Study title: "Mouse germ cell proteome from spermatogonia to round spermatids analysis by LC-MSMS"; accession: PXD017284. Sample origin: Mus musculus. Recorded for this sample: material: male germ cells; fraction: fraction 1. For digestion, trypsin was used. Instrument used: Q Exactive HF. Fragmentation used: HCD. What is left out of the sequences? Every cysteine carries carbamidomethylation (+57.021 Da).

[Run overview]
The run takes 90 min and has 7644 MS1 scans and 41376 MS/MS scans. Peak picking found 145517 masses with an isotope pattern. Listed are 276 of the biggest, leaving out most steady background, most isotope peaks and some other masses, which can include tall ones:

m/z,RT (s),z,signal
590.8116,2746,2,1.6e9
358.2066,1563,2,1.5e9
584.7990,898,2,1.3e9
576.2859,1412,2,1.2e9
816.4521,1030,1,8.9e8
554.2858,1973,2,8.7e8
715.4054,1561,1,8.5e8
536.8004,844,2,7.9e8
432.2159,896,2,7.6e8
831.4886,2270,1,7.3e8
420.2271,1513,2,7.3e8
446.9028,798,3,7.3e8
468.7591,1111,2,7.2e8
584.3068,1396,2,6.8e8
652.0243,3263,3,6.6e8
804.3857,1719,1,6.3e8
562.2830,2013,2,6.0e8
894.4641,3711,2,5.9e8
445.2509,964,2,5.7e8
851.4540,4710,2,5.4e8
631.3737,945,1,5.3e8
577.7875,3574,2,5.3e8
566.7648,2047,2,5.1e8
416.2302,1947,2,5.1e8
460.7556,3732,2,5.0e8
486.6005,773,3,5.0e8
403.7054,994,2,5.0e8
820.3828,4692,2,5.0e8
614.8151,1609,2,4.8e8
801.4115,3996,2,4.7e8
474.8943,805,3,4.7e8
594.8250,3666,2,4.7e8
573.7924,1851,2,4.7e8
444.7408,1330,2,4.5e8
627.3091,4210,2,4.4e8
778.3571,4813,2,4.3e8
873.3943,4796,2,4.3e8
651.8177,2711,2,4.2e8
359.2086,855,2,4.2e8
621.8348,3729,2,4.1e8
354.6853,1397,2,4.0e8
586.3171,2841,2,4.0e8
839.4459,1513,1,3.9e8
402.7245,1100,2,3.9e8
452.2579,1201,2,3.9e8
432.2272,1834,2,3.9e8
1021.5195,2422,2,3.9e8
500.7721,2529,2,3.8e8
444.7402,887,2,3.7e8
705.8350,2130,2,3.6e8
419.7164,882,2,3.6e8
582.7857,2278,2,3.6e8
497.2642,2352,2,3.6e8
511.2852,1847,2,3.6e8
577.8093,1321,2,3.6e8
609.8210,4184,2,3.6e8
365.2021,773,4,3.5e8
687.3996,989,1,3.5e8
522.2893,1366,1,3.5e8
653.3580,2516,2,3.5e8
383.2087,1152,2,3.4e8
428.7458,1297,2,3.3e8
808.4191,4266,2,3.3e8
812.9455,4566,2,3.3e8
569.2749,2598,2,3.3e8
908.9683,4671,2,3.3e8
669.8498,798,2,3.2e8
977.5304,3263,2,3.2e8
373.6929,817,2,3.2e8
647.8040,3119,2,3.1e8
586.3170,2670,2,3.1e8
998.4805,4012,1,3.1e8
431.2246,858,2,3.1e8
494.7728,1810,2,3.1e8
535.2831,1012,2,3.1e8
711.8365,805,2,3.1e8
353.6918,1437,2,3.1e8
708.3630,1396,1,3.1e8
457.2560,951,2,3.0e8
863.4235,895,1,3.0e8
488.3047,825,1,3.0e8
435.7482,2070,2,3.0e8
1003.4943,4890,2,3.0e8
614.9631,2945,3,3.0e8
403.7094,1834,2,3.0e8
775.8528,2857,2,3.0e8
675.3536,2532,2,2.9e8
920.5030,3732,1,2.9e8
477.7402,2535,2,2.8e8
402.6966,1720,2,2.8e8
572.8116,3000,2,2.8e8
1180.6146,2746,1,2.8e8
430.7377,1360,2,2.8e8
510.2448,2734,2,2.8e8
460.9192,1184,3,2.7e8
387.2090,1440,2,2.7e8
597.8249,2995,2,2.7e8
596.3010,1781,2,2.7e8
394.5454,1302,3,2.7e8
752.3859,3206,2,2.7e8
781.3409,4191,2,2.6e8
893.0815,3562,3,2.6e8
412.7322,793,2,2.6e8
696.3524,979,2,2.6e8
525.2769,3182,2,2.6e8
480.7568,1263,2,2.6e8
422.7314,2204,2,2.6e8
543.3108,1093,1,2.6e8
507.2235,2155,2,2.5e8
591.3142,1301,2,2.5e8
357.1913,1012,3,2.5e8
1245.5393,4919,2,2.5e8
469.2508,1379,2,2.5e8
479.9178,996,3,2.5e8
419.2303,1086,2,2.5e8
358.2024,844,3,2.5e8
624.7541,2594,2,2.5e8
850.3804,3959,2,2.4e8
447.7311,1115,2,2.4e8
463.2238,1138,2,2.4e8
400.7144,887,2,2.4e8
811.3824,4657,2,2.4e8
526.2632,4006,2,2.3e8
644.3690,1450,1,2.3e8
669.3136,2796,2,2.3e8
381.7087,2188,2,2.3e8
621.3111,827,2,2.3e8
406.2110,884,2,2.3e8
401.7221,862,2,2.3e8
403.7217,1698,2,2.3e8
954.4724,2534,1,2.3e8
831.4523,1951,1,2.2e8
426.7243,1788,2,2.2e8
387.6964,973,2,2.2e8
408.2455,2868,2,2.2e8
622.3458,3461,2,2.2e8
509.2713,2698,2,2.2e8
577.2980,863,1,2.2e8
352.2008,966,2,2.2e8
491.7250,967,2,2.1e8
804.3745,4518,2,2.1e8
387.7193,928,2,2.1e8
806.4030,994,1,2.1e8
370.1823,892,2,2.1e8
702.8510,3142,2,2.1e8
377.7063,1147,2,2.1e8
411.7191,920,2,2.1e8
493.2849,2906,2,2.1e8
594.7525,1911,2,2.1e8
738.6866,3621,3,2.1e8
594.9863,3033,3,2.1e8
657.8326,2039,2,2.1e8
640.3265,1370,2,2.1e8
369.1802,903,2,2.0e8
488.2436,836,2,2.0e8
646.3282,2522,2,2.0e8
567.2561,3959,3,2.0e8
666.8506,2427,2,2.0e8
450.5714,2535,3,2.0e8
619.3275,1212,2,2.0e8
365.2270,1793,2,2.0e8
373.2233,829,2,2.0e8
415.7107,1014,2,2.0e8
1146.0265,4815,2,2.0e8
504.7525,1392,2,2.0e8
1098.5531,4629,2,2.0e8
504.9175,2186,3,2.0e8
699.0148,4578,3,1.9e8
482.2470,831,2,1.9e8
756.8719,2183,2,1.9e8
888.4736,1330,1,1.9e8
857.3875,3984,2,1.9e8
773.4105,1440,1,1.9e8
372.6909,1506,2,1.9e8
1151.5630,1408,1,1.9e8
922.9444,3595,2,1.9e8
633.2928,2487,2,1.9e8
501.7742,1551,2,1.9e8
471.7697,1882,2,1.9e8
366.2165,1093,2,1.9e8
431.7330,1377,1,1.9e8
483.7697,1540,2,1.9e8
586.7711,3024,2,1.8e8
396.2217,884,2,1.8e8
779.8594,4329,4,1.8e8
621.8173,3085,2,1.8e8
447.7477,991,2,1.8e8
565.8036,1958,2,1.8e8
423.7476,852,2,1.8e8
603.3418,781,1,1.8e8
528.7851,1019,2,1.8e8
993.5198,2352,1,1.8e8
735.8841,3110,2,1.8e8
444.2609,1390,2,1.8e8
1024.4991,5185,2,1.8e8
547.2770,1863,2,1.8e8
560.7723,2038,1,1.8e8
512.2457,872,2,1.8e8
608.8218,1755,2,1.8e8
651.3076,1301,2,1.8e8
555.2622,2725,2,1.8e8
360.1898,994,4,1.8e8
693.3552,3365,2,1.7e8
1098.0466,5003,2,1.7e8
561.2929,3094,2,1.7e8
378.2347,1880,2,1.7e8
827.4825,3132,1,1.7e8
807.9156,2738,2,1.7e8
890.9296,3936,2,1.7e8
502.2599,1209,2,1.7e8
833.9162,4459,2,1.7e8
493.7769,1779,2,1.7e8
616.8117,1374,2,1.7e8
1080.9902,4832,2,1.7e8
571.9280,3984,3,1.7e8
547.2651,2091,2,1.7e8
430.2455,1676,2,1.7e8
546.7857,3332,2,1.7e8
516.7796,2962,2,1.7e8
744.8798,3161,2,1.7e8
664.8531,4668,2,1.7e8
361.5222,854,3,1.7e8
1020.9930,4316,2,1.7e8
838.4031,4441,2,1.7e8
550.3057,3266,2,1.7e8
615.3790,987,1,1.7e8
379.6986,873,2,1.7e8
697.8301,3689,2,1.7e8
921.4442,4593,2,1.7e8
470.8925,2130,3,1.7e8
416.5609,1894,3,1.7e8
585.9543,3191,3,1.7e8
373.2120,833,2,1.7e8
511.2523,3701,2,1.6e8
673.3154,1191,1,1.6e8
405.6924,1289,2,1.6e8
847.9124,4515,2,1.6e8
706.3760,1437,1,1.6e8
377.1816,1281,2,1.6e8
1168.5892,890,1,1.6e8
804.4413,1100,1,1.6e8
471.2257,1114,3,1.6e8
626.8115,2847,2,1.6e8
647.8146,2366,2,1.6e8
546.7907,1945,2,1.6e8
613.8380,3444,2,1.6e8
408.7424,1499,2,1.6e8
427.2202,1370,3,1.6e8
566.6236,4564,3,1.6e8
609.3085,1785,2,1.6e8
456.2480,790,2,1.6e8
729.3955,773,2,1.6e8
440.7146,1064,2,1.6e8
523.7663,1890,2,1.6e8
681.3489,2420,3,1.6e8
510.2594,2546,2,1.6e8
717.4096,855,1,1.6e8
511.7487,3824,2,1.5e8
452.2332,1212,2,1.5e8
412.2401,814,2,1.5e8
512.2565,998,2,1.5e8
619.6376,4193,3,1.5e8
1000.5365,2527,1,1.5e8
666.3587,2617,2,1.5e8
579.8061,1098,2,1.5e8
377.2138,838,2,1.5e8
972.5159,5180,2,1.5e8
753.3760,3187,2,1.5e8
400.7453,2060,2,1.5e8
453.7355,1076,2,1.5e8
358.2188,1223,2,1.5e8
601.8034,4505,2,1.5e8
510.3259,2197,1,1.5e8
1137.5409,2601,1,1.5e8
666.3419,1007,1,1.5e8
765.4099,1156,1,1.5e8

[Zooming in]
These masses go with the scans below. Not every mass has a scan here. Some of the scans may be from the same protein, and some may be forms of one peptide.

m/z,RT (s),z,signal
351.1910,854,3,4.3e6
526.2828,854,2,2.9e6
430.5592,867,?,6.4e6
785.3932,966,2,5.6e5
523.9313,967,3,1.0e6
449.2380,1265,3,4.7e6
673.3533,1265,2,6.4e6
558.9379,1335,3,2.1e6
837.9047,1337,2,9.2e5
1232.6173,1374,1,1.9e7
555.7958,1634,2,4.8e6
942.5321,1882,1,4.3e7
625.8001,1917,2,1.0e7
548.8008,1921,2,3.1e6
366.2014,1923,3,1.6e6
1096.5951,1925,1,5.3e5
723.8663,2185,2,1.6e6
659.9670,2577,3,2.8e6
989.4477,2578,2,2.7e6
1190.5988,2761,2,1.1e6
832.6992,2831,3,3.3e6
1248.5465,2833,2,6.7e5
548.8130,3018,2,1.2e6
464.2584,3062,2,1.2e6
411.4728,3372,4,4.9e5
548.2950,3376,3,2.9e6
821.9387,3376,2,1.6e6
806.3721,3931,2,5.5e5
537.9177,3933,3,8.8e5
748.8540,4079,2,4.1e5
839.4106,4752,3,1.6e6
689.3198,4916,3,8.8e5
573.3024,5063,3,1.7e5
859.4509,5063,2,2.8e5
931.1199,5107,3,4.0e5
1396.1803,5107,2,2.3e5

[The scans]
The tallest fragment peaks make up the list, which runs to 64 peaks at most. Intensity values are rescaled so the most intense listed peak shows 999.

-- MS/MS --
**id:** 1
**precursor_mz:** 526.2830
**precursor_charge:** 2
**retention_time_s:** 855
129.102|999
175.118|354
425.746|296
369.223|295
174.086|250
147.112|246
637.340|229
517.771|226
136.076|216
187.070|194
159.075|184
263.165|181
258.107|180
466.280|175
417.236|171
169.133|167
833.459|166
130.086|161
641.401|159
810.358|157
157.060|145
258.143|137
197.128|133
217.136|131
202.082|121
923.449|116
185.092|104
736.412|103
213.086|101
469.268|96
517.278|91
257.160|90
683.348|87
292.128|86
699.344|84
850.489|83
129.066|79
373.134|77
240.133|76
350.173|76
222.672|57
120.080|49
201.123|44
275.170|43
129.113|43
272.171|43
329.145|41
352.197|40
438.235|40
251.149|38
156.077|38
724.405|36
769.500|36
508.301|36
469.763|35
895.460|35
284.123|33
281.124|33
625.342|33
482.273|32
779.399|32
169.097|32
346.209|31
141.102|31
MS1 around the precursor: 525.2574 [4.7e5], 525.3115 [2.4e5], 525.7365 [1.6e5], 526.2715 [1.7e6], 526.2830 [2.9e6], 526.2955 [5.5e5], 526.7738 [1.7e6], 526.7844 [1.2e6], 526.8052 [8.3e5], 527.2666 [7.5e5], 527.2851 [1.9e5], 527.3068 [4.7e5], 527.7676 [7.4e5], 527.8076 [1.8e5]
Top hit: NSPVERPPR (99%)
What each peak is:
175.118: y1
272.171: y2
369.223: y3
263.165: y4++
850.489: y7
425.746: y7++
469.268: y8++
202.082: b2
683.348: b6
352.197: y3-NH3
508.301: y4-NH3
637.340: y5-NH3
736.412: y6-NH3
833.459: y7-NH3
417.236: y7-NH3++
281.124: b3-H2O
174.086: a2
517.278: p-H2O++
517.771: p-NH3++
482.273: int(PVER)
129.113: R immonium
Likely also present: DAAAVGNHVAK/2 at m/z 526.77, with y1 147.112, b2 187.070, b3 258.107, b4 329.145, y6 625.342, y7 724.405

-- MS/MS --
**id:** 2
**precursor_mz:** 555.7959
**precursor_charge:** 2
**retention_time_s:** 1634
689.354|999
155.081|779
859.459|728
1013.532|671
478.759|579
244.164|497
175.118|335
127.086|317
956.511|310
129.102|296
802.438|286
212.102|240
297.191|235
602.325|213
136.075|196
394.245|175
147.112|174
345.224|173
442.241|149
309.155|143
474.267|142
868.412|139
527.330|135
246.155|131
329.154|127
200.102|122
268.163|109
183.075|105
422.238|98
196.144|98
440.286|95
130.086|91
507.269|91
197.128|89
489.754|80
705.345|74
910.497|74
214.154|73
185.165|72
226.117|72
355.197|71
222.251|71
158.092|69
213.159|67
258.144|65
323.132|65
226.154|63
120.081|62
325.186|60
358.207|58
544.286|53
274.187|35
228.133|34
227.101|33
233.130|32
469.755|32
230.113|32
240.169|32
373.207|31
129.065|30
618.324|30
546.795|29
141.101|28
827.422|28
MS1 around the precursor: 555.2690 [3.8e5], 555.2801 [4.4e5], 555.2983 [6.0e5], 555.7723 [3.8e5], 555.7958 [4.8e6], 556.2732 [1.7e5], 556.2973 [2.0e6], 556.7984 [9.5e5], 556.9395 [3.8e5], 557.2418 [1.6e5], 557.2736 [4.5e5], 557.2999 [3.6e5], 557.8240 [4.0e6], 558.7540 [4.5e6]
Top hit: PGPGLSQEAVR (99%)
What each peak is:
175.118: y1
274.187: y2
345.224: y3
474.267: y4
602.325: y5
689.354: y6
802.438: y7
859.459: y8
956.511: y9
478.759: y9++
1013.532: y10
507.269: y10++
155.081: b2
309.155: b4
422.238: b5
158.092: y1-NH3
469.755: y9-H2O++
127.086: a2
394.245: a5
546.795: p-H2O++
212.102: int(GPG)
258.144: int(GLS)
268.163: int(PGL)
325.186: int(GPGL)
355.197: int(PGLS)

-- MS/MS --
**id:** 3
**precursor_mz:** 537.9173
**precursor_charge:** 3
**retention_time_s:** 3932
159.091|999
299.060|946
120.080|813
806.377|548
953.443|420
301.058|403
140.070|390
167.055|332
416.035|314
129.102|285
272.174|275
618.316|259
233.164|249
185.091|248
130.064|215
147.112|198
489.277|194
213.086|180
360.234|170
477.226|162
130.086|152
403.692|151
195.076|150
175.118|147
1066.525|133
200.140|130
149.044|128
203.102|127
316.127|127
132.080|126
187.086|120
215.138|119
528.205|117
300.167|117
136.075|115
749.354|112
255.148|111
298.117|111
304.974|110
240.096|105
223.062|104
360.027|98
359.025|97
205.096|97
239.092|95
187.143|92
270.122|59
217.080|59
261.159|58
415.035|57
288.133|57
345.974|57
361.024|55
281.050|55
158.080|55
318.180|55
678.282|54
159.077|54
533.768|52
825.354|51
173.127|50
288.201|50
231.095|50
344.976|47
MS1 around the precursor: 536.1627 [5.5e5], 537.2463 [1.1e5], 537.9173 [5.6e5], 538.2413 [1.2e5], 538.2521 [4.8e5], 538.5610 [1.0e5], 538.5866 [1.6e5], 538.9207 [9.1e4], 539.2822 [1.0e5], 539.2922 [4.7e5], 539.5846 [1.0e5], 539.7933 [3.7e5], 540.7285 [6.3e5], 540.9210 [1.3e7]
Top hit: ETEWLFGMEEGRK (99%)
What each peak is:
147.112: y1
360.234: y3
489.277: y4
618.316: y5
749.354: y6
403.692: y7++
953.443: y8
477.226: y8++
1066.525: y9
533.768: y9++
231.095: b2
806.377: b6
129.102: y1-H2O
130.086: y1-NH3
213.086: b2-H2O
528.205: b4-H2O
203.102: a2
205.096: int(FG)
233.164: int(LF-CO)
261.159: int(LF)
272.174: int(WL-CO)
288.133: int(EW-CO)
298.117: int(EW-H2O)
300.167: int(WL)
316.127: int(EW)
318.180: int(LFG)
120.080: F immonium
159.091: W immonium

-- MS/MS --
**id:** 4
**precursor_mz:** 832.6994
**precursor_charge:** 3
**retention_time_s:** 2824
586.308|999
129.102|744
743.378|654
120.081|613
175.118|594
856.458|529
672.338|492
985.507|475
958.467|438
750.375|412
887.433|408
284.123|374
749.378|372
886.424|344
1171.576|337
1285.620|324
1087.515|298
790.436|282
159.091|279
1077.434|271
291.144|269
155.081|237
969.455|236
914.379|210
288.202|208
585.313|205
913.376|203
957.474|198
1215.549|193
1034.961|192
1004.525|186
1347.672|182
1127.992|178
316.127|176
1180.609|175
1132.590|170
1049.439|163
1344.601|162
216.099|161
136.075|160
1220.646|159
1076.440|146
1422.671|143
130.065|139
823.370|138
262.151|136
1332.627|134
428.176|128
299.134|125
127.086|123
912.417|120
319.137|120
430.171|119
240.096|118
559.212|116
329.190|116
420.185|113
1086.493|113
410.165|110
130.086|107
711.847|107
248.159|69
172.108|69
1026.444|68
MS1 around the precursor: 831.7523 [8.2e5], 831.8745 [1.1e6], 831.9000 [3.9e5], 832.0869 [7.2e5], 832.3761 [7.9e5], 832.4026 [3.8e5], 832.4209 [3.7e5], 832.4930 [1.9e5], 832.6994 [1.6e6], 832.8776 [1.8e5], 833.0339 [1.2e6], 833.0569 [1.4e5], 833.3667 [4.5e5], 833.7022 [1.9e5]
Top hit: SGPGEMNSDAQHNWELASGAQGPR (99%)
What each peak is:
175.118: y1
329.190: y3
585.313: y6
672.338: y7
743.378: y8
856.458: y9
985.507: y10
1171.576: y11
1285.620: y12
1422.671: y13
711.847: y13++
912.417: y17++
969.455: y18++
1034.961: y19++
1127.992: y21++
299.134: b4
428.176: b5
559.212: b6
1026.444: y19-NH3++
410.165: b5-H2O
127.086: int(GP-CO)
155.081: int(GP)
216.099: int(ASG)
284.123: int(PGE)
316.127: int(WE)
430.171: int(NWE)
159.091: W immonium
Likely also present: GGGFEQEAHYPQWR/2 at m/z 831.37, with b4 319.137, y4 586.308, y6 886.424, b9 913.376, b10 1076.440

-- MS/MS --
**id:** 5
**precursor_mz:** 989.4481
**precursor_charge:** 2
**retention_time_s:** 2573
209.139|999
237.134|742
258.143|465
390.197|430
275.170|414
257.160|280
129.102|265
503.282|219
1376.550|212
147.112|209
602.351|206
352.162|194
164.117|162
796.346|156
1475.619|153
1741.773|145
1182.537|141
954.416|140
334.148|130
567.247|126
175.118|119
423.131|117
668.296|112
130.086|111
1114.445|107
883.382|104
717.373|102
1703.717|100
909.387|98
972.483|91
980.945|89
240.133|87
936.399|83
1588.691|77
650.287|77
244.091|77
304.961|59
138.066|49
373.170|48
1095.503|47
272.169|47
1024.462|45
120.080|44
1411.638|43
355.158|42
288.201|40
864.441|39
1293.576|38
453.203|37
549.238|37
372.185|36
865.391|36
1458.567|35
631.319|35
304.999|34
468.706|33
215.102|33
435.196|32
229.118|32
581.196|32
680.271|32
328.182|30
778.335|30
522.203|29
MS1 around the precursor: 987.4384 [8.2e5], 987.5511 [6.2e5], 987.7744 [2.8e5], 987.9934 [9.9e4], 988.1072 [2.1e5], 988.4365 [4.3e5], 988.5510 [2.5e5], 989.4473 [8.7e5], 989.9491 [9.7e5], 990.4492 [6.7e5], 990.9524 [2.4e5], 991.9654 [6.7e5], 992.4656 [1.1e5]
Top hit: HVDTNTQSACFDVIDQK (99%)
What each peak is:
147.112: y1
275.170: y2
390.197: y3
503.282: y4
602.351: y5
717.373: y6
864.441: y7
1024.462: y8
1095.503: y9
1182.537: y10
1411.638: y12
1741.773: y15
237.134: b2
352.162: b3
453.203: b4
567.247: b5
668.296: b6
796.346: b7
883.382: b8
954.416: b9
1114.445: b10
1376.550: b12
1475.619: b13
1588.691: b14
1703.717: b15
129.102: y1-H2O
130.086: y1-NH3
257.160: y2-H2O
258.143: y2-NH3
372.185: y3-H2O
373.170: y3-NH3
1293.576: y11-NH3
334.148: b3-H2O
435.196: b4-H2O
549.238: b5-H2O
650.287: b6-H2O
778.335: b7-H2O
865.391: b8-H2O
936.399: b9-H2O
468.706: b9-H2O++
680.271: b12-NH3++
1458.567: b13-NH3
209.139: a2
980.945: p-NH3++
215.102: int(VD)
229.118: int(ID)
244.091: int(DQ)
328.182: int(DVI)
423.131: int(CFD)
120.080: F immonium

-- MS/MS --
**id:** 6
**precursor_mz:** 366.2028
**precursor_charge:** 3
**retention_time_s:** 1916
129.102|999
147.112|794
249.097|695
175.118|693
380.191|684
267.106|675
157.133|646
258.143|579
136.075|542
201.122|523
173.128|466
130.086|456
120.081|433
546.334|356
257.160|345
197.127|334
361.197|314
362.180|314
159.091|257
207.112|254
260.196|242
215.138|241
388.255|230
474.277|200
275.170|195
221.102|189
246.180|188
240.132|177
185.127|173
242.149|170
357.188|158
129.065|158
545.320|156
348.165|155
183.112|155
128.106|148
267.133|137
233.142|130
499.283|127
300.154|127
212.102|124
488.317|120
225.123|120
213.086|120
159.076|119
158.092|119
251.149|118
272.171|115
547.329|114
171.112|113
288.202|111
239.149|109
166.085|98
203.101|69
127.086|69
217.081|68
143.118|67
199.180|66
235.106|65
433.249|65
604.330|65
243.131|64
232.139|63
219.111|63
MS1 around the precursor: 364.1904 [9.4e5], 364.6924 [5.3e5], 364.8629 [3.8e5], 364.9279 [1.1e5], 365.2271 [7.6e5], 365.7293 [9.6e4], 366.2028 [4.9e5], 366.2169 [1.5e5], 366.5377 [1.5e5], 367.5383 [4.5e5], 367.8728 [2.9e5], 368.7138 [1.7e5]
Top hit: EHLLSEIQK (99%)
What each peak is:
147.112: y1
275.170: y2
388.255: y3
604.330: y5
267.106: b2
380.191: b3
129.102: y1-H2O
130.086: y1-NH3
257.160: y2-H2O
258.143: y2-NH3
499.283: y4-H2O
249.097: b2-H2O
362.180: b3-H2O

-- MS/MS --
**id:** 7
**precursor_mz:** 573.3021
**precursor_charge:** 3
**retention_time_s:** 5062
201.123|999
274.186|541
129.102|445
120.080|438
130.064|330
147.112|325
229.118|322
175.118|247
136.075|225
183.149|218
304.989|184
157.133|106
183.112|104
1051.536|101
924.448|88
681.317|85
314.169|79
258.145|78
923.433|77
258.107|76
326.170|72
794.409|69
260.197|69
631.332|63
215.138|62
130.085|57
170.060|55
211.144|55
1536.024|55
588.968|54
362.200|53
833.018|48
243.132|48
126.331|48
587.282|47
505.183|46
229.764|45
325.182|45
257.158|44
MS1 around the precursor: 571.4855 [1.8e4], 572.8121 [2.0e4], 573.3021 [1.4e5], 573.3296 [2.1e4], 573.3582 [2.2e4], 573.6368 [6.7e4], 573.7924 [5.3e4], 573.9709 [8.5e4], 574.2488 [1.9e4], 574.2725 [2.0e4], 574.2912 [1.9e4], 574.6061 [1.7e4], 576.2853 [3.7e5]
Top hit: DLLDPIKELYEDVR (99%)
What each peak is:
175.118: y1
274.186: y2
681.317: y5
794.409: y6
923.433: y7
1051.536: y8
229.118: b2
257.158: y2-NH3
201.123: a2
183.149: int(PI-CO)
211.144: int(PI)
215.138: int(EL-CO)
243.132: int(EL)
258.145: int(KE)
326.170: int(LDP)
136.075: Y immonium

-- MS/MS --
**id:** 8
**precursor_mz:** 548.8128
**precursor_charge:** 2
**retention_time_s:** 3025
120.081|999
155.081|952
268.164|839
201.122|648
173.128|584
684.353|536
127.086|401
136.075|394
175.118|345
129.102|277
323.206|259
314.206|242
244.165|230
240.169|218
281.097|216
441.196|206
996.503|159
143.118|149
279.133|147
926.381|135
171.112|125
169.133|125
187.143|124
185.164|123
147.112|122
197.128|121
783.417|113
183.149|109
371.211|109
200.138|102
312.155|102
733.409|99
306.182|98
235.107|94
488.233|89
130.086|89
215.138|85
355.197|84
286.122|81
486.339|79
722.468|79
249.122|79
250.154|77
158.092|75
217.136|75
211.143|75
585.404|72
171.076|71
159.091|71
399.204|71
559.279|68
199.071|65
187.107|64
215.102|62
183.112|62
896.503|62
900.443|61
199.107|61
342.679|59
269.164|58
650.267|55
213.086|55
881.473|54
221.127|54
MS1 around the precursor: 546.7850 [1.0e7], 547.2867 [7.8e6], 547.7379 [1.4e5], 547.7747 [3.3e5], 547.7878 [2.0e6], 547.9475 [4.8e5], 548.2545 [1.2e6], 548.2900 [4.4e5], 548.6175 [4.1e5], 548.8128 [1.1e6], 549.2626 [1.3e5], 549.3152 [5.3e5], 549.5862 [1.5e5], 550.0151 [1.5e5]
Top hit: SLLVPVDEPK (99%)
What each peak is:
147.112: y1
244.165: y2
488.233: y4
684.353: y6
342.679: y6++
783.417: y7
896.503: y8
201.122: b2
314.206: b3
129.102: y1-H2O
130.086: y1-NH3
355.197: y3-H2O
183.112: b2-H2O
173.128: a2
312.155: int(PVD)
441.196: int(PVDE)

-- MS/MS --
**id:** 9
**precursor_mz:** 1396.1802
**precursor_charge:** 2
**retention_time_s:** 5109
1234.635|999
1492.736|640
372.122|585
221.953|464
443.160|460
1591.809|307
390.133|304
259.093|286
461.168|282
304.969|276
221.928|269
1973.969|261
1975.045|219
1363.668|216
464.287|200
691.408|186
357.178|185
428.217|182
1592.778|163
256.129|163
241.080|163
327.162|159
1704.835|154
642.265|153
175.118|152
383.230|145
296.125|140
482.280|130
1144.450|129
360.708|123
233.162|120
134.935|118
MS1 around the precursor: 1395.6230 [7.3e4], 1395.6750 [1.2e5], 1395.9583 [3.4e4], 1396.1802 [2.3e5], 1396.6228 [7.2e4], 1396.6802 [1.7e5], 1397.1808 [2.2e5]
Top hit: EEMALGADPTALVEEPESMVNLAFVK isolated at M+1 (90%)
What each peak is:
464.287: y4
691.408: y6
1234.635: y11
1363.668: y12
1492.736: y13
1591.809: y14
259.093: b2
390.133: b3
461.168: b4
241.080: b2-H2O
372.122: b3-H2O
443.160: b4-H2O
357.178: int(LGAD)
383.230: int(PTAL)

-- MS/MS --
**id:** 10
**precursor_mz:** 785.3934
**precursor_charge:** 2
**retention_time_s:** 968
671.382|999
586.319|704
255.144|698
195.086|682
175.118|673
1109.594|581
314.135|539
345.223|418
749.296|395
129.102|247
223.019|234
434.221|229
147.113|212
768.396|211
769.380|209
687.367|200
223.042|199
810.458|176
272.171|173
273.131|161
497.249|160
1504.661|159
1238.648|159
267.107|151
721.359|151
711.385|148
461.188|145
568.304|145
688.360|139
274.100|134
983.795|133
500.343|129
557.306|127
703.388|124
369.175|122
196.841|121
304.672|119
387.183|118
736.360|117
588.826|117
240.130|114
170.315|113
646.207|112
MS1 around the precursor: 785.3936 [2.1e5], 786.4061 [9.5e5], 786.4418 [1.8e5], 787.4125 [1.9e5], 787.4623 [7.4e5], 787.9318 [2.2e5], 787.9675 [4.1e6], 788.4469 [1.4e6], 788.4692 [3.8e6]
Top hit: HGHEGEIVITGQHR (99%)
What each peak is:
175.118: y1
497.249: y4
711.385: y6
810.458: y7
1109.594: y10
1238.648: y11
688.360: y12++
195.086: b2
461.188: b4
314.135: b3-H2O

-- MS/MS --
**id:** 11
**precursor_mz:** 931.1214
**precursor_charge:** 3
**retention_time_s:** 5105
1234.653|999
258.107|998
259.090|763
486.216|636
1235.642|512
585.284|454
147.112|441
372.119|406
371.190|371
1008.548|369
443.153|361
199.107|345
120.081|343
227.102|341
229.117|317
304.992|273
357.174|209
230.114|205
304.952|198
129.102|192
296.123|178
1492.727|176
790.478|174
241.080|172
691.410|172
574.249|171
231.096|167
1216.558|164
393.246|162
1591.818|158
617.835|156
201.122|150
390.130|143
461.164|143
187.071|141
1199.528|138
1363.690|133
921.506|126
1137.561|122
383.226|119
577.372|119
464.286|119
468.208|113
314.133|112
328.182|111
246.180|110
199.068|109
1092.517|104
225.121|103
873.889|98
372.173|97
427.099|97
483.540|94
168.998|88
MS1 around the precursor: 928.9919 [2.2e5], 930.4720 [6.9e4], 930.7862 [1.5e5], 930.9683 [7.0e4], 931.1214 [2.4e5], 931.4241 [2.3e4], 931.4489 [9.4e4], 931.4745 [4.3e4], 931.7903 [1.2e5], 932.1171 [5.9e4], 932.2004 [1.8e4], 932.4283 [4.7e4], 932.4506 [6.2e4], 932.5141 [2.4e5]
Top hit: EEMALGADPTALVEEPESMVNLAFVK isolated at M+1 (99%)
What each peak is:
147.112: y1
246.180: y2
393.246: y3
464.286: y4
577.372: y5
691.410: y6
790.478: y7
921.506: y8
1008.548: y9
1234.653: y11
617.835: y11++
1363.690: y12
1492.727: y13
1591.818: y14
259.090: b2
390.130: b3
461.164: b4
574.249: b5
129.102: y1-H2O
241.080: b2-H2O
372.119: b3-H2O
443.153: b4-H2O
231.096: a2
187.071: int(AD)
199.107: int(PT)
201.122: int(VE-CO)
227.102: int(EP)
229.117: int(VE)
296.123: int(DPT-H2O)
314.133: int(DPT)
357.174: int(LGAD)
383.226: int(PTAL)
120.081: F immonium

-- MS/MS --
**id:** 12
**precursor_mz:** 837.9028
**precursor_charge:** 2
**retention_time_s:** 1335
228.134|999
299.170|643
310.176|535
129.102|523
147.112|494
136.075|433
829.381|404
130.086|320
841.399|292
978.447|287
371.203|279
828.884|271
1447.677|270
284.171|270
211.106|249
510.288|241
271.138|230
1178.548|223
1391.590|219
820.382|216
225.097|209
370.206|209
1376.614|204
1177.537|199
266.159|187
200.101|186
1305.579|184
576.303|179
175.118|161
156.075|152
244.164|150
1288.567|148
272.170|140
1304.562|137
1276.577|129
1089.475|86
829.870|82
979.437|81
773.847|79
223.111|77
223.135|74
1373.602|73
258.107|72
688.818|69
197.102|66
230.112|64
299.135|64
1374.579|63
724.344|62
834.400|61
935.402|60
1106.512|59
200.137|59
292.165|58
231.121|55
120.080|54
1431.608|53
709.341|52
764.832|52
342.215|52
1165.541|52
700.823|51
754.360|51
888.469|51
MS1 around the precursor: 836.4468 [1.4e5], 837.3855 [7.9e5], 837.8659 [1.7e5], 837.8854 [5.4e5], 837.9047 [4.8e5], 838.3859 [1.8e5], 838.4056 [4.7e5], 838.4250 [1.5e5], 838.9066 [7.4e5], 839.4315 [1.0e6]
Top hit: VQAAQAQHSEDSLYK (99%)
What each peak is:
147.112: y1
310.176: y2
510.288: y4
754.360: y6
841.399: y7
978.447: y8
1106.512: y9
1177.537: y10
688.818: y12++
1447.677: y13
724.344: y13++
228.134: b2
299.170: b3
370.206: b4
129.102: y1-H2O
130.086: y1-NH3
292.165: y2-H2O
1089.475: y9-NH3
1288.567: y11-NH3
211.106: b2-NH3
200.137: a2
342.215: a4
829.381: p-NH3++
197.102: int(HS-CO)
200.101: int(QA)
225.097: int(HS)
271.138: int(QAA)
136.075: Y immonium
1178.548: y10 iso1

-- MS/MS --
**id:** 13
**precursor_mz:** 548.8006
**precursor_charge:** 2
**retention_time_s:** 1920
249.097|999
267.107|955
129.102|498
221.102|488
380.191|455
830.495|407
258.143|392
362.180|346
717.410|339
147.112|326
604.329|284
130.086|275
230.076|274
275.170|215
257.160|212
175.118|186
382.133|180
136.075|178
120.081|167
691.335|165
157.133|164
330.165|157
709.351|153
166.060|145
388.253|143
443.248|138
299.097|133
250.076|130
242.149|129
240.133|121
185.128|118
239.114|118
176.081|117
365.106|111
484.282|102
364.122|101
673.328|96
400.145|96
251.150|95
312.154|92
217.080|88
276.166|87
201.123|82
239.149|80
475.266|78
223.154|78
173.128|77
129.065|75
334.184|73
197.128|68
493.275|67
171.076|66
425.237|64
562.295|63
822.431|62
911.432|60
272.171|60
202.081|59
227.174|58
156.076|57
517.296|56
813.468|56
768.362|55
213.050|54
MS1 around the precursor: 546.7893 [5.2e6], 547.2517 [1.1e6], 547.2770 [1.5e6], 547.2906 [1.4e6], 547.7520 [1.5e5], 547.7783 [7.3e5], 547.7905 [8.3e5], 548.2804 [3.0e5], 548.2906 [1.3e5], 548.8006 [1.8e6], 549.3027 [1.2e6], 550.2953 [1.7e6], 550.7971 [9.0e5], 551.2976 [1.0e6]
Same neutral mass as scan 6, in a different charge state and at about the same time. Recurring here: scan 6's b2, b3, y1, y2, y3 and y5.
Top hit: EHLLSEIQK (99%)
What each peak is:
147.112: y1
275.170: y2
388.253: y3
517.296: y4
604.329: y5
717.410: y6
830.495: y7
484.282: y8++
267.107: b2
380.191: b3
493.275: b4
709.351: b6
822.431: b7
129.102: y1-H2O
130.086: y1-NH3
257.160: y2-H2O
258.143: y2-NH3
813.468: y7-NH3
249.097: b2-H2O
362.180: b3-H2O
475.266: b4-H2O
562.295: b5-H2O
691.335: b6-H2O
239.114: a2
173.128: int(LS-CO)
201.123: int(LS)
217.080: int(SE)
223.154: int(HL-CO)
227.174: int(LL)
242.149: int(IQ)
251.150: int(HL)
312.154: int(LSE-H2O)
330.165: int(LSE)
443.248: int(LLSE)

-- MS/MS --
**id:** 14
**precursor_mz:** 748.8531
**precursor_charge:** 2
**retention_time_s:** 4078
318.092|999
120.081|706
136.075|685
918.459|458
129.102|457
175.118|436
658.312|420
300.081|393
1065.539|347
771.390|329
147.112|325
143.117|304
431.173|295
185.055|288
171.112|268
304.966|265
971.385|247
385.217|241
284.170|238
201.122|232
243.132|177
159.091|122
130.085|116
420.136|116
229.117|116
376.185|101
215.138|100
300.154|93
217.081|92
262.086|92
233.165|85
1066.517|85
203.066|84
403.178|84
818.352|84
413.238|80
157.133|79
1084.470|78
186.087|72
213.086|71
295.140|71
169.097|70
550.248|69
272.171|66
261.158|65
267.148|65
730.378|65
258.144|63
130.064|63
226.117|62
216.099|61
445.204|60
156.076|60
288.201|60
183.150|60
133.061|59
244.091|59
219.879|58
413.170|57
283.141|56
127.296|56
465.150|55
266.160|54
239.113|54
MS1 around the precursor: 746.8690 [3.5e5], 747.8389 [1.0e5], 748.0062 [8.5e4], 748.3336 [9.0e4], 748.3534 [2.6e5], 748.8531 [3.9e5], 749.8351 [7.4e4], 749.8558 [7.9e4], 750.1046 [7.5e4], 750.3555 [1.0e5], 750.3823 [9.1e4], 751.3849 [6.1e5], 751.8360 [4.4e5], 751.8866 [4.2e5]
Top hit: DSDLFFLGTDTHK isolated at M+1 (99%)
What each peak is:
147.112: y1
284.170: y2
385.217: y3
658.312: y6
771.390: y7
918.459: y8
1065.539: y9
203.066: b2
318.092: b3
431.173: b4
129.102: y1-H2O
130.085: y1-NH3
266.160: y2-H2O
267.148: y2-NH3
185.055: b2-H2O
300.081: b3-H2O
413.170: b4-H2O
403.178: a4
143.117: int(LG-CO)
171.112: int(LG)
201.122: int(DL-CO)
217.081: int(TD)
229.117: int(DL)
233.165: int(LF-CO)
239.113: int(TH)
261.158: int(LF)
295.140: int(FF)
376.185: int(DLF)
120.081: F immonium

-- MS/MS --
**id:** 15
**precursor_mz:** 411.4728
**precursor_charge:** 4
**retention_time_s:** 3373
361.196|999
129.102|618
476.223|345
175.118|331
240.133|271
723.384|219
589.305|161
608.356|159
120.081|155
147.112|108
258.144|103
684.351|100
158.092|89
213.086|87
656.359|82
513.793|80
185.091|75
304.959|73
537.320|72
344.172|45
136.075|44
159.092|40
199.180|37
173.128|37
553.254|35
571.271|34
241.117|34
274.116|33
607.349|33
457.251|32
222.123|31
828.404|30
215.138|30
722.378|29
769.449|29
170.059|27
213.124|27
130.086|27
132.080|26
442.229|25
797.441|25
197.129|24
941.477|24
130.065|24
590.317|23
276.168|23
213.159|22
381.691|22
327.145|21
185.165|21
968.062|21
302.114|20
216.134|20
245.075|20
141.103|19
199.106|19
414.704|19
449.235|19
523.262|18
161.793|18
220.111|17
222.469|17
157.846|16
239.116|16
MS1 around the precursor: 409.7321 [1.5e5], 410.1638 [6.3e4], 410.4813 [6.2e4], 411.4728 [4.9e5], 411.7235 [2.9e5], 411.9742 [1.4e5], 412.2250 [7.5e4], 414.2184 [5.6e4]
Top hit: KEPTKDELLLDWR (99%)
What each peak is:
175.118: y1
361.196: y2
476.223: y3
589.305: y4
258.144: b2
828.404: b7
414.704: b7++
158.092: y1-NH3
344.172: y2-NH3
240.133: b2-H2O
241.117: b2-NH3
220.111: b4-NH3++
199.106: int(PT)
245.075: int(DE)
274.116: int(DW-CO)
302.114: int(DW)
442.229: int(PTKD)
571.271: int(PTKDE)
684.351: int(PTKDEL)
159.092: W immonium

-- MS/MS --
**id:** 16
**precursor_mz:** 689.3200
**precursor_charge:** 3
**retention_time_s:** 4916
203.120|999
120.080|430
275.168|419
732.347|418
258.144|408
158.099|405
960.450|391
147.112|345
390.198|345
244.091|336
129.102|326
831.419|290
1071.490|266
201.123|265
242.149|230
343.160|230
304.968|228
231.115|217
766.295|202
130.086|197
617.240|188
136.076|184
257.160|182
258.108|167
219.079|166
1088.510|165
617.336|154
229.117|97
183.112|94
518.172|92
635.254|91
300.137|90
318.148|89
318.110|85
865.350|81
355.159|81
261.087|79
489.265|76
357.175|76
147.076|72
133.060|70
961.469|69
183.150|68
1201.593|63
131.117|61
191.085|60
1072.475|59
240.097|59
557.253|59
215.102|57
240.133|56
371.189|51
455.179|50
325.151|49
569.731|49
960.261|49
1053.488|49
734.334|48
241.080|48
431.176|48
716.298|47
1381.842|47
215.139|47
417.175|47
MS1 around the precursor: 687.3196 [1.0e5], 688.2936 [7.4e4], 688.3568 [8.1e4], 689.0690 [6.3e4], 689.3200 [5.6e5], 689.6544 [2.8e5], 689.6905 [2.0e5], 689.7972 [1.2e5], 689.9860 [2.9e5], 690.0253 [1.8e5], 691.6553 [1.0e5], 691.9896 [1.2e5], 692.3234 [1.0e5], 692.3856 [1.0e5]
Top hit: MVSMMEGVIQEVDQVDQK (99%)
What each peak is:
147.112: y1
275.168: y2
390.198: y3
489.265: y4
617.336: y5
732.347: y6
831.419: y7
960.450: y8
1088.510: y9
1201.593: y10
231.115: b2
318.148: b3
766.295: b7
865.350: b8
129.102: y1-H2O
130.086: y1-NH3
257.160: y2-H2O
258.144: y2-NH3
1071.490: y9-NH3
300.137: b3-H2O
431.176: b4-H2O
203.120: a2
191.085: int(SM-CO)
201.123: int(EV-CO)
215.102: int(VD)
219.079: int(SM)
229.117: int(EV)
240.097: int(QE-H2O)
242.149: int(IQ)
244.091: int(DQ)
258.108: int(QE)
261.087: int(ME)
318.110: int(MEG)
343.160: int(VDQ)
357.175: int(QEV)
371.189: int(IQE)
417.175: int(MEGV)

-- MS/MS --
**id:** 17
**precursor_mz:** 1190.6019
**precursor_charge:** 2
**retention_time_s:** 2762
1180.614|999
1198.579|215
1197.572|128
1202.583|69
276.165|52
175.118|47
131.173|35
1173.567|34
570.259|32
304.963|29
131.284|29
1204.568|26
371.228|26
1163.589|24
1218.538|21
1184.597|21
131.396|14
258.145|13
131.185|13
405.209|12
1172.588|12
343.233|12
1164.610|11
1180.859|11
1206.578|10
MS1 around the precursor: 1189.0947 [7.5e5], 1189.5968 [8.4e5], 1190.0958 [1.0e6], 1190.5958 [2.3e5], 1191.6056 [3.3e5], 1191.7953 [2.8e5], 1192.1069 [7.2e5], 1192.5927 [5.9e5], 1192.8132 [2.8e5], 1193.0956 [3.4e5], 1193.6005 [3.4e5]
Top hit: not identified

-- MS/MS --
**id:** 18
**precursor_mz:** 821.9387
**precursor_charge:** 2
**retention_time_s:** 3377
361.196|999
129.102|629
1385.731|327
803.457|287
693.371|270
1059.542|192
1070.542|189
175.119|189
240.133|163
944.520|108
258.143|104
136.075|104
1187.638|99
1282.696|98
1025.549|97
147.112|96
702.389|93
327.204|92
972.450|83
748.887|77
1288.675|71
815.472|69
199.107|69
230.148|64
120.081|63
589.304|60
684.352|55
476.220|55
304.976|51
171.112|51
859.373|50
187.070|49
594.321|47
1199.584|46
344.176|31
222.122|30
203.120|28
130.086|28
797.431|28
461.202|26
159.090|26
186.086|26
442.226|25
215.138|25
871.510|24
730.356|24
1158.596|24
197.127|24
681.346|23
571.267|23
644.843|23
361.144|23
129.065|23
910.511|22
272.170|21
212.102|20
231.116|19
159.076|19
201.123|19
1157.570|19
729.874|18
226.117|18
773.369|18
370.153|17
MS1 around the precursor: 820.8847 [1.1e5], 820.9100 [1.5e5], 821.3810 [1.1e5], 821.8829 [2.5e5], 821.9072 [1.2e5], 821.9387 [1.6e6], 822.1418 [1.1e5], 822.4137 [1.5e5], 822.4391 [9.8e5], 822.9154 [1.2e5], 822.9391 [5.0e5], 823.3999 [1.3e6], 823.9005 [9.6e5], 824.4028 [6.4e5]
Same neutral mass as scan 15, at another charge and at about the same time. Shared peaks include scan 15's b2, y1, y2, y3 and y4.
Top hit: KEPTKDELLLDWR (99%)
What each peak is:
175.119: y1
361.196: y2
476.220: y3
589.304: y4
702.389: y5
815.472: y6
944.520: y7
1059.542: y8
1187.638: y9
594.321: y9++
1288.675: y10
644.843: y10++
1385.731: y11
693.371: y11++
258.143: b2
1282.696: b11
344.176: y2-NH3
748.887: y12-H2O++
240.133: b2-H2O
681.346: b6-H2O
230.148: a2
327.204: a3
171.112: int(PT-CO)
199.107: int(PT)
442.226: int(PTKD)
571.267: int(PTKDE)
684.352: int(PTKDEL)
159.090: W immonium

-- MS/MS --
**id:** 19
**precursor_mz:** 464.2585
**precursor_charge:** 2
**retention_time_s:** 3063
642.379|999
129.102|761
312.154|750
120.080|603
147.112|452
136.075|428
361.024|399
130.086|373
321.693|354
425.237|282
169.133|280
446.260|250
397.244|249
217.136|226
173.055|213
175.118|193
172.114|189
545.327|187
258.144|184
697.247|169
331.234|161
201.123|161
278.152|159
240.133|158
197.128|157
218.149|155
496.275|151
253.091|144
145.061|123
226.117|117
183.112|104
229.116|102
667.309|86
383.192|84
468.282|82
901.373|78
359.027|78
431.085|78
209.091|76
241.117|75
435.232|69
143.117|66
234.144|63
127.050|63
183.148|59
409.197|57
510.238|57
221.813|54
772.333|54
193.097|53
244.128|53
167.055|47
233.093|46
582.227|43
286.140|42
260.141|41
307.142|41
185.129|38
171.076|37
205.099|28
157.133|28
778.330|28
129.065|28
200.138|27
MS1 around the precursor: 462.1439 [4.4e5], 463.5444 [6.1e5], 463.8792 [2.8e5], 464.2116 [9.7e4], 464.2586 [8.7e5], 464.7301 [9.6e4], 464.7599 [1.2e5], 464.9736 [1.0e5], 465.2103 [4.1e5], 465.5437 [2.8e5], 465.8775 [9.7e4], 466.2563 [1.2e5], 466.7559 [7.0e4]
Top hit: N(+0.98)GLPVDIAK (98%)
What each peak is:
147.112: y1
218.149: y2
331.234: y3
446.260: y4
545.327: y5
642.379: y6
321.693: y6++
173.055: b2
286.140: b3
383.192: b4
129.102: y1-H2O
130.086: y1-NH3
200.138: y2-H2O
201.123: y2-NH3
145.061: a2
258.144: a3
312.154: int(PVD)
425.237: int(LPVD)
496.275: int(PVDIA)

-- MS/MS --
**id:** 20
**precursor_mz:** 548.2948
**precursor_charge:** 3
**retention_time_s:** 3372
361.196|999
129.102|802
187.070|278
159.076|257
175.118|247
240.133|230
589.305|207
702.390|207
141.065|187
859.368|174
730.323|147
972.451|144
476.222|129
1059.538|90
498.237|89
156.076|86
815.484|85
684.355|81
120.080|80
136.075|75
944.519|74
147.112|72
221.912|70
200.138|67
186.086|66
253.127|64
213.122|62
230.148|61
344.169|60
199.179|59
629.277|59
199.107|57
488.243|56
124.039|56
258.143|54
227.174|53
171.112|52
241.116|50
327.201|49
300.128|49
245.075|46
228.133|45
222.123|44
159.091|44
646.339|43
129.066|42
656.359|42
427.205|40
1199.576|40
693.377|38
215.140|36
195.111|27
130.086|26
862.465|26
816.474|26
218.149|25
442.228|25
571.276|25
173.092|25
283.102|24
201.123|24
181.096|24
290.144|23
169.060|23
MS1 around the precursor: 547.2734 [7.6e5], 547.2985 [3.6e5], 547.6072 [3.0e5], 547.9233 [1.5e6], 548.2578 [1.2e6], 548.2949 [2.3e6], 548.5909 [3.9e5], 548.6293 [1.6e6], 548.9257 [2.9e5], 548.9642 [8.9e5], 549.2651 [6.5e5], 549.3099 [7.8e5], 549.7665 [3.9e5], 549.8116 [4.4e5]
Same neutral mass as scan 18, at another charge and at about the same time. Recurring here: that scan's y2, y3, y4, y5, y6, y7, y8 and y11++.
Top hit: KEPTKDELLLDWR (99%)
What each peak is:
175.118: y1
361.196: y2
476.222: y3
589.305: y4
702.390: y5
815.484: y6
944.519: y7
1059.538: y8
693.377: y11++
258.143: b2
344.169: y2-NH3
240.133: b2-H2O
241.116: b2-NH3
230.148: a2
327.201: a3
442.228: int(PTKD)
684.355: int(PTKDEL)
159.091: W immonium
Likely also present: GEAGQNLLETMAHDR/3 at m/z 547.92, with b2 187.070, y2 290.144, y3 427.205, y4 498.237, y5 629.277, y6 730.323, y7 859.368, y8 972.451, y10 1199.576

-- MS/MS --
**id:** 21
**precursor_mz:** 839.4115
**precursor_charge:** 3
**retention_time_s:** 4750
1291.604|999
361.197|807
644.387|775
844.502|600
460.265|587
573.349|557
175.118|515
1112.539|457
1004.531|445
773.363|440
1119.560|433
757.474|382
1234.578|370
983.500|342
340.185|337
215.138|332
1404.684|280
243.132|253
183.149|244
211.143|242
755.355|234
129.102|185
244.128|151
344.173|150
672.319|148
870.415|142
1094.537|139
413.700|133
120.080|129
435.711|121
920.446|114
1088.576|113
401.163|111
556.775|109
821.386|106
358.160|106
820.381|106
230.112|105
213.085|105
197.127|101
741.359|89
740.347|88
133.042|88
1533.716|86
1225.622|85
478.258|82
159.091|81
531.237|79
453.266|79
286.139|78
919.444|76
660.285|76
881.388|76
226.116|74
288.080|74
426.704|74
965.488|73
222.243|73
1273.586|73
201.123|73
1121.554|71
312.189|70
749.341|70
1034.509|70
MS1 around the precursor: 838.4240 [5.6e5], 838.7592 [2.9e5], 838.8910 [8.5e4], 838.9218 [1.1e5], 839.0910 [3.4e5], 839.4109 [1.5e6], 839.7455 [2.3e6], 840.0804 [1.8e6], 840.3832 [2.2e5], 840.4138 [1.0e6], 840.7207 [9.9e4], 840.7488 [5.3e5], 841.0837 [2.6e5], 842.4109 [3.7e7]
Top hit: LEDKGETPLELGDDCSLALVWR (99%)
What each peak is:
175.118: y1
361.197: y2
460.265: y3
573.349: y4
644.387: y5
757.474: y6
844.502: y7
1004.531: y8
1119.560: y9
1234.578: y10
1291.604: y11
1404.684: y12
1533.716: y13
243.132: b2
358.160: b3
672.319: b6
773.363: b7
870.415: b8
435.711: b8++
983.500: b9
1112.539: b10
556.775: b10++
1225.622: b11
344.173: y2-NH3
1273.586: y11-H2O
755.355: b7-H2O
426.704: b8-H2O++
965.488: b9-H2O
1094.537: b10-H2O
215.138: a2
183.149: int(PL-CO)
201.123: int(SL)
211.143: int(PL)
244.128: int(DK)
286.139: int(LGD)
288.080: int(GDD)
312.189: int(TPL)
340.185: int(PLE)
401.163: int(LGDD)
453.266: int(PLEL)
133.042: C(cam) immonium
159.091: W immonium

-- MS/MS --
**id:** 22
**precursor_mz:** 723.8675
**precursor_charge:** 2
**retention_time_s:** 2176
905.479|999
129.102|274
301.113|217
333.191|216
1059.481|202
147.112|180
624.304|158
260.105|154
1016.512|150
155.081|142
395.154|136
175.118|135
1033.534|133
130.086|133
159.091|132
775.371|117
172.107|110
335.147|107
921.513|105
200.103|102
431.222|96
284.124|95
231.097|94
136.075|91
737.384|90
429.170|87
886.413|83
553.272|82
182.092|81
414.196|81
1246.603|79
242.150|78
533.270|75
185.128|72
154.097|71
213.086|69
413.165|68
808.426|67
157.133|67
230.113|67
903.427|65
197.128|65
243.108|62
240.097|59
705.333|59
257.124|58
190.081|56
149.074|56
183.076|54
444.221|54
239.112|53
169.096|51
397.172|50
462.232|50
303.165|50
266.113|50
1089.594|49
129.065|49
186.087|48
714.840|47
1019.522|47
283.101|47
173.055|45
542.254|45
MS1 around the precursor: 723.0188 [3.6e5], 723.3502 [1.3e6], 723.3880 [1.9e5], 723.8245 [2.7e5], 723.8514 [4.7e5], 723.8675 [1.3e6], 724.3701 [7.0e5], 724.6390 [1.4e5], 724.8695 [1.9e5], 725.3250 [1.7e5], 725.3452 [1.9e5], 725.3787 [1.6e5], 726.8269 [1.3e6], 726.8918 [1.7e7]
Top hit: LN(+0.98)GQQPALASQYR (99%)
What each peak is:
175.118: y1
553.272: y4
624.304: y5
737.384: y6
808.426: y7
905.479: y8
1033.534: y9
414.196: b4
542.254: b5
1016.512: y9-NH3
397.172: b4-NH3
301.113: int(N(+0.98)GQ)
429.170: int(N(+0.98)GQQ)
136.075: Y immonium

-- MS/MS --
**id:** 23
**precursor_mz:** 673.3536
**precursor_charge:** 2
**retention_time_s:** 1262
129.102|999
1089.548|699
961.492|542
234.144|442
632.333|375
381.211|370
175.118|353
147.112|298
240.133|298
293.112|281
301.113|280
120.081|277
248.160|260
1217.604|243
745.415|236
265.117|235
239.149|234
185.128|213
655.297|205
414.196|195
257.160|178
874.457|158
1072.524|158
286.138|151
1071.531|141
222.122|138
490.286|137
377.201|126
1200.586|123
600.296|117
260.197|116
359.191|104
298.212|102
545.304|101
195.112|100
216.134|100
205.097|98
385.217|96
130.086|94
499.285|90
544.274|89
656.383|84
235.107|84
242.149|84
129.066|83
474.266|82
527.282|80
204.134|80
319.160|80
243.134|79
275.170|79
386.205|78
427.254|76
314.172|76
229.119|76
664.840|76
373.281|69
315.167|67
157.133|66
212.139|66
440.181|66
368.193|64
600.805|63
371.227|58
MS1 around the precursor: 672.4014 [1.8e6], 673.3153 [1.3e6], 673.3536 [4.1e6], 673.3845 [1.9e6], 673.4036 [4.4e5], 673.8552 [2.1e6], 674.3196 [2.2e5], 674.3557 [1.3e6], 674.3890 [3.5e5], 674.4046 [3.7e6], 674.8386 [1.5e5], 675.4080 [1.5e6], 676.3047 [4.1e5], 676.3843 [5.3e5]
Top hit: KQQSEISAAVER (99%)
What each peak is:
175.118: y1
474.266: y4
545.304: y5
632.333: y6
745.415: y7
874.457: y8
961.492: y9
1089.548: y10
1217.604: y11
257.160: b2
385.217: b3
386.205: y3-NH3
1071.531: y10-H2O
1072.524: y10-NH3
1200.586: y11-NH3
600.296: y11-H2O++
239.149: b2-H2O
240.133: b2-NH3
368.193: b3-NH3
664.840: p-NH3++
242.149: int(AAV)

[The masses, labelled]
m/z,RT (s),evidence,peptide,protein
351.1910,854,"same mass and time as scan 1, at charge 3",NSPVERPPR,Usp19
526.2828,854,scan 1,NSPVERPPR,Usp19
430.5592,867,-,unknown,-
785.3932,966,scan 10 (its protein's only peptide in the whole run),HGHEGEIVITGQHR,Ascc1 (rests on one peptide)
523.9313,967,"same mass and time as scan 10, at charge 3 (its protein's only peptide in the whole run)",HGHEGEIVITGQHR,Ascc1 (rests on one peptide)
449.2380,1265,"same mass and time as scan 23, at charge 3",KQQSEISAAVER,Prrc2c
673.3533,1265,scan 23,KQQSEISAAVER,Prrc2c
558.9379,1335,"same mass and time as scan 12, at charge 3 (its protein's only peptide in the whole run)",VQAAQAQHSEDSLYK,Cdc7 (rests on one peptide)
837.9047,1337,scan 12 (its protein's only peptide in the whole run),VQAAQAQHSEDSLYK,Cdc7 (rests on one peptide)
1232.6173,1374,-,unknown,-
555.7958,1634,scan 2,PGPGLSQEAVR,Cc2d1a
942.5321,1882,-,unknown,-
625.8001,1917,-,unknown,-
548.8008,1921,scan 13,EHLLSEIQK,Pask
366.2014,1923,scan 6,EHLLSEIQK,Pask
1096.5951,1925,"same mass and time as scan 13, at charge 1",EHLLSEIQK,Pask
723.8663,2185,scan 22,LN(+0.98)GQQPALASQYR,Prrc2c
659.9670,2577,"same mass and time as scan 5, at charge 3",HVDTNTQSACFDVIDQK,Prrc2c
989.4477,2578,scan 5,HVDTNTQSACFDVIDQK,Prrc2c
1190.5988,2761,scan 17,unknown,-
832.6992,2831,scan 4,SGPGEMNSDAQHNWELASGAQGPR,Pask
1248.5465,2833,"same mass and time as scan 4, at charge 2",SGPGEMNSDAQHNWELASGAQGPR,Pask
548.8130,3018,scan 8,SLLVPVDEPK,a variant or close relative of Mycbp2
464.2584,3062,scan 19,N(+0.98)GLPVDIAK,Cc2d1a
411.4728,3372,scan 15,KEPTKDELLLDWR,Usp19
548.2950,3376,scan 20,KEPTKDELLLDWR,Usp19
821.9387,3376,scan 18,KEPTKDELLLDWR,Usp19
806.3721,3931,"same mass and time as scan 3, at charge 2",ETEWLFGMEEGRK,Mettl13
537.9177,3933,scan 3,ETEWLFGMEEGRK,Mettl13
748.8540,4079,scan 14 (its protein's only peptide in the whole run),DSDLFFLGTDTHK isolated at M+1,Hmgxb4 (rests on one peptide)
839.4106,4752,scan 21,LEDKGETPLELGDDCSLALVWR,Usp19
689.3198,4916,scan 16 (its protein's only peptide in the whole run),MVSMMEGVIQEVDQVDQK,Afdn (rests on one peptide)
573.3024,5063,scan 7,DLLDPIKELYEDVR,Mycbp2
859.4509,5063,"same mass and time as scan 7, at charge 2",DLLDPIKELYEDVR,Mycbp2
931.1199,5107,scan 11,EEMALGADPTALVEEPESMVNLAFVK isolated at M+1,Usp19
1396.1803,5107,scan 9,EEMALGADPTALVEEPESMVNLAFVK isolated at M+1,Usp19

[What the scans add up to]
- Scans 1, 9, 11, 15, 18, 20 and 21: 4 peptides of Ubiquitin carboxyl-terminal hydrolase 19 (Usp19, Q3UJD6). These scans cover residues 47-59, 301-326, 1045-1066 and 1257-1265 of its 1360 residues.
- Scans 2 and 19: 2 peptides of Coiled-coil and C2 domain-containing protein 1A (Cc2d1a, Q8K1A6). These scans cover residues 532-540 and 557-567 of its 943 residues.
- Scans 4, 6 and 13: 2 peptides of PAS domain-containing serine/threonine-protein kinase (Pask, Q8CEE6). These scans cover residues 413-436 and 530-538 of its 1383 residues.
- Scans 5, 22 and 23: 3 peptides of Protein PRRC2C (Prrc2c, Q3TLH4). These scans cover residues 231-243, 451-462 and 861-877 of its 2846 residues.
- Scans 7 and 8: 2 peptides of E3 ubiquitin-protein ligase MYCBP2 (Mycbp2, Q7TPH6) or of its close relatives.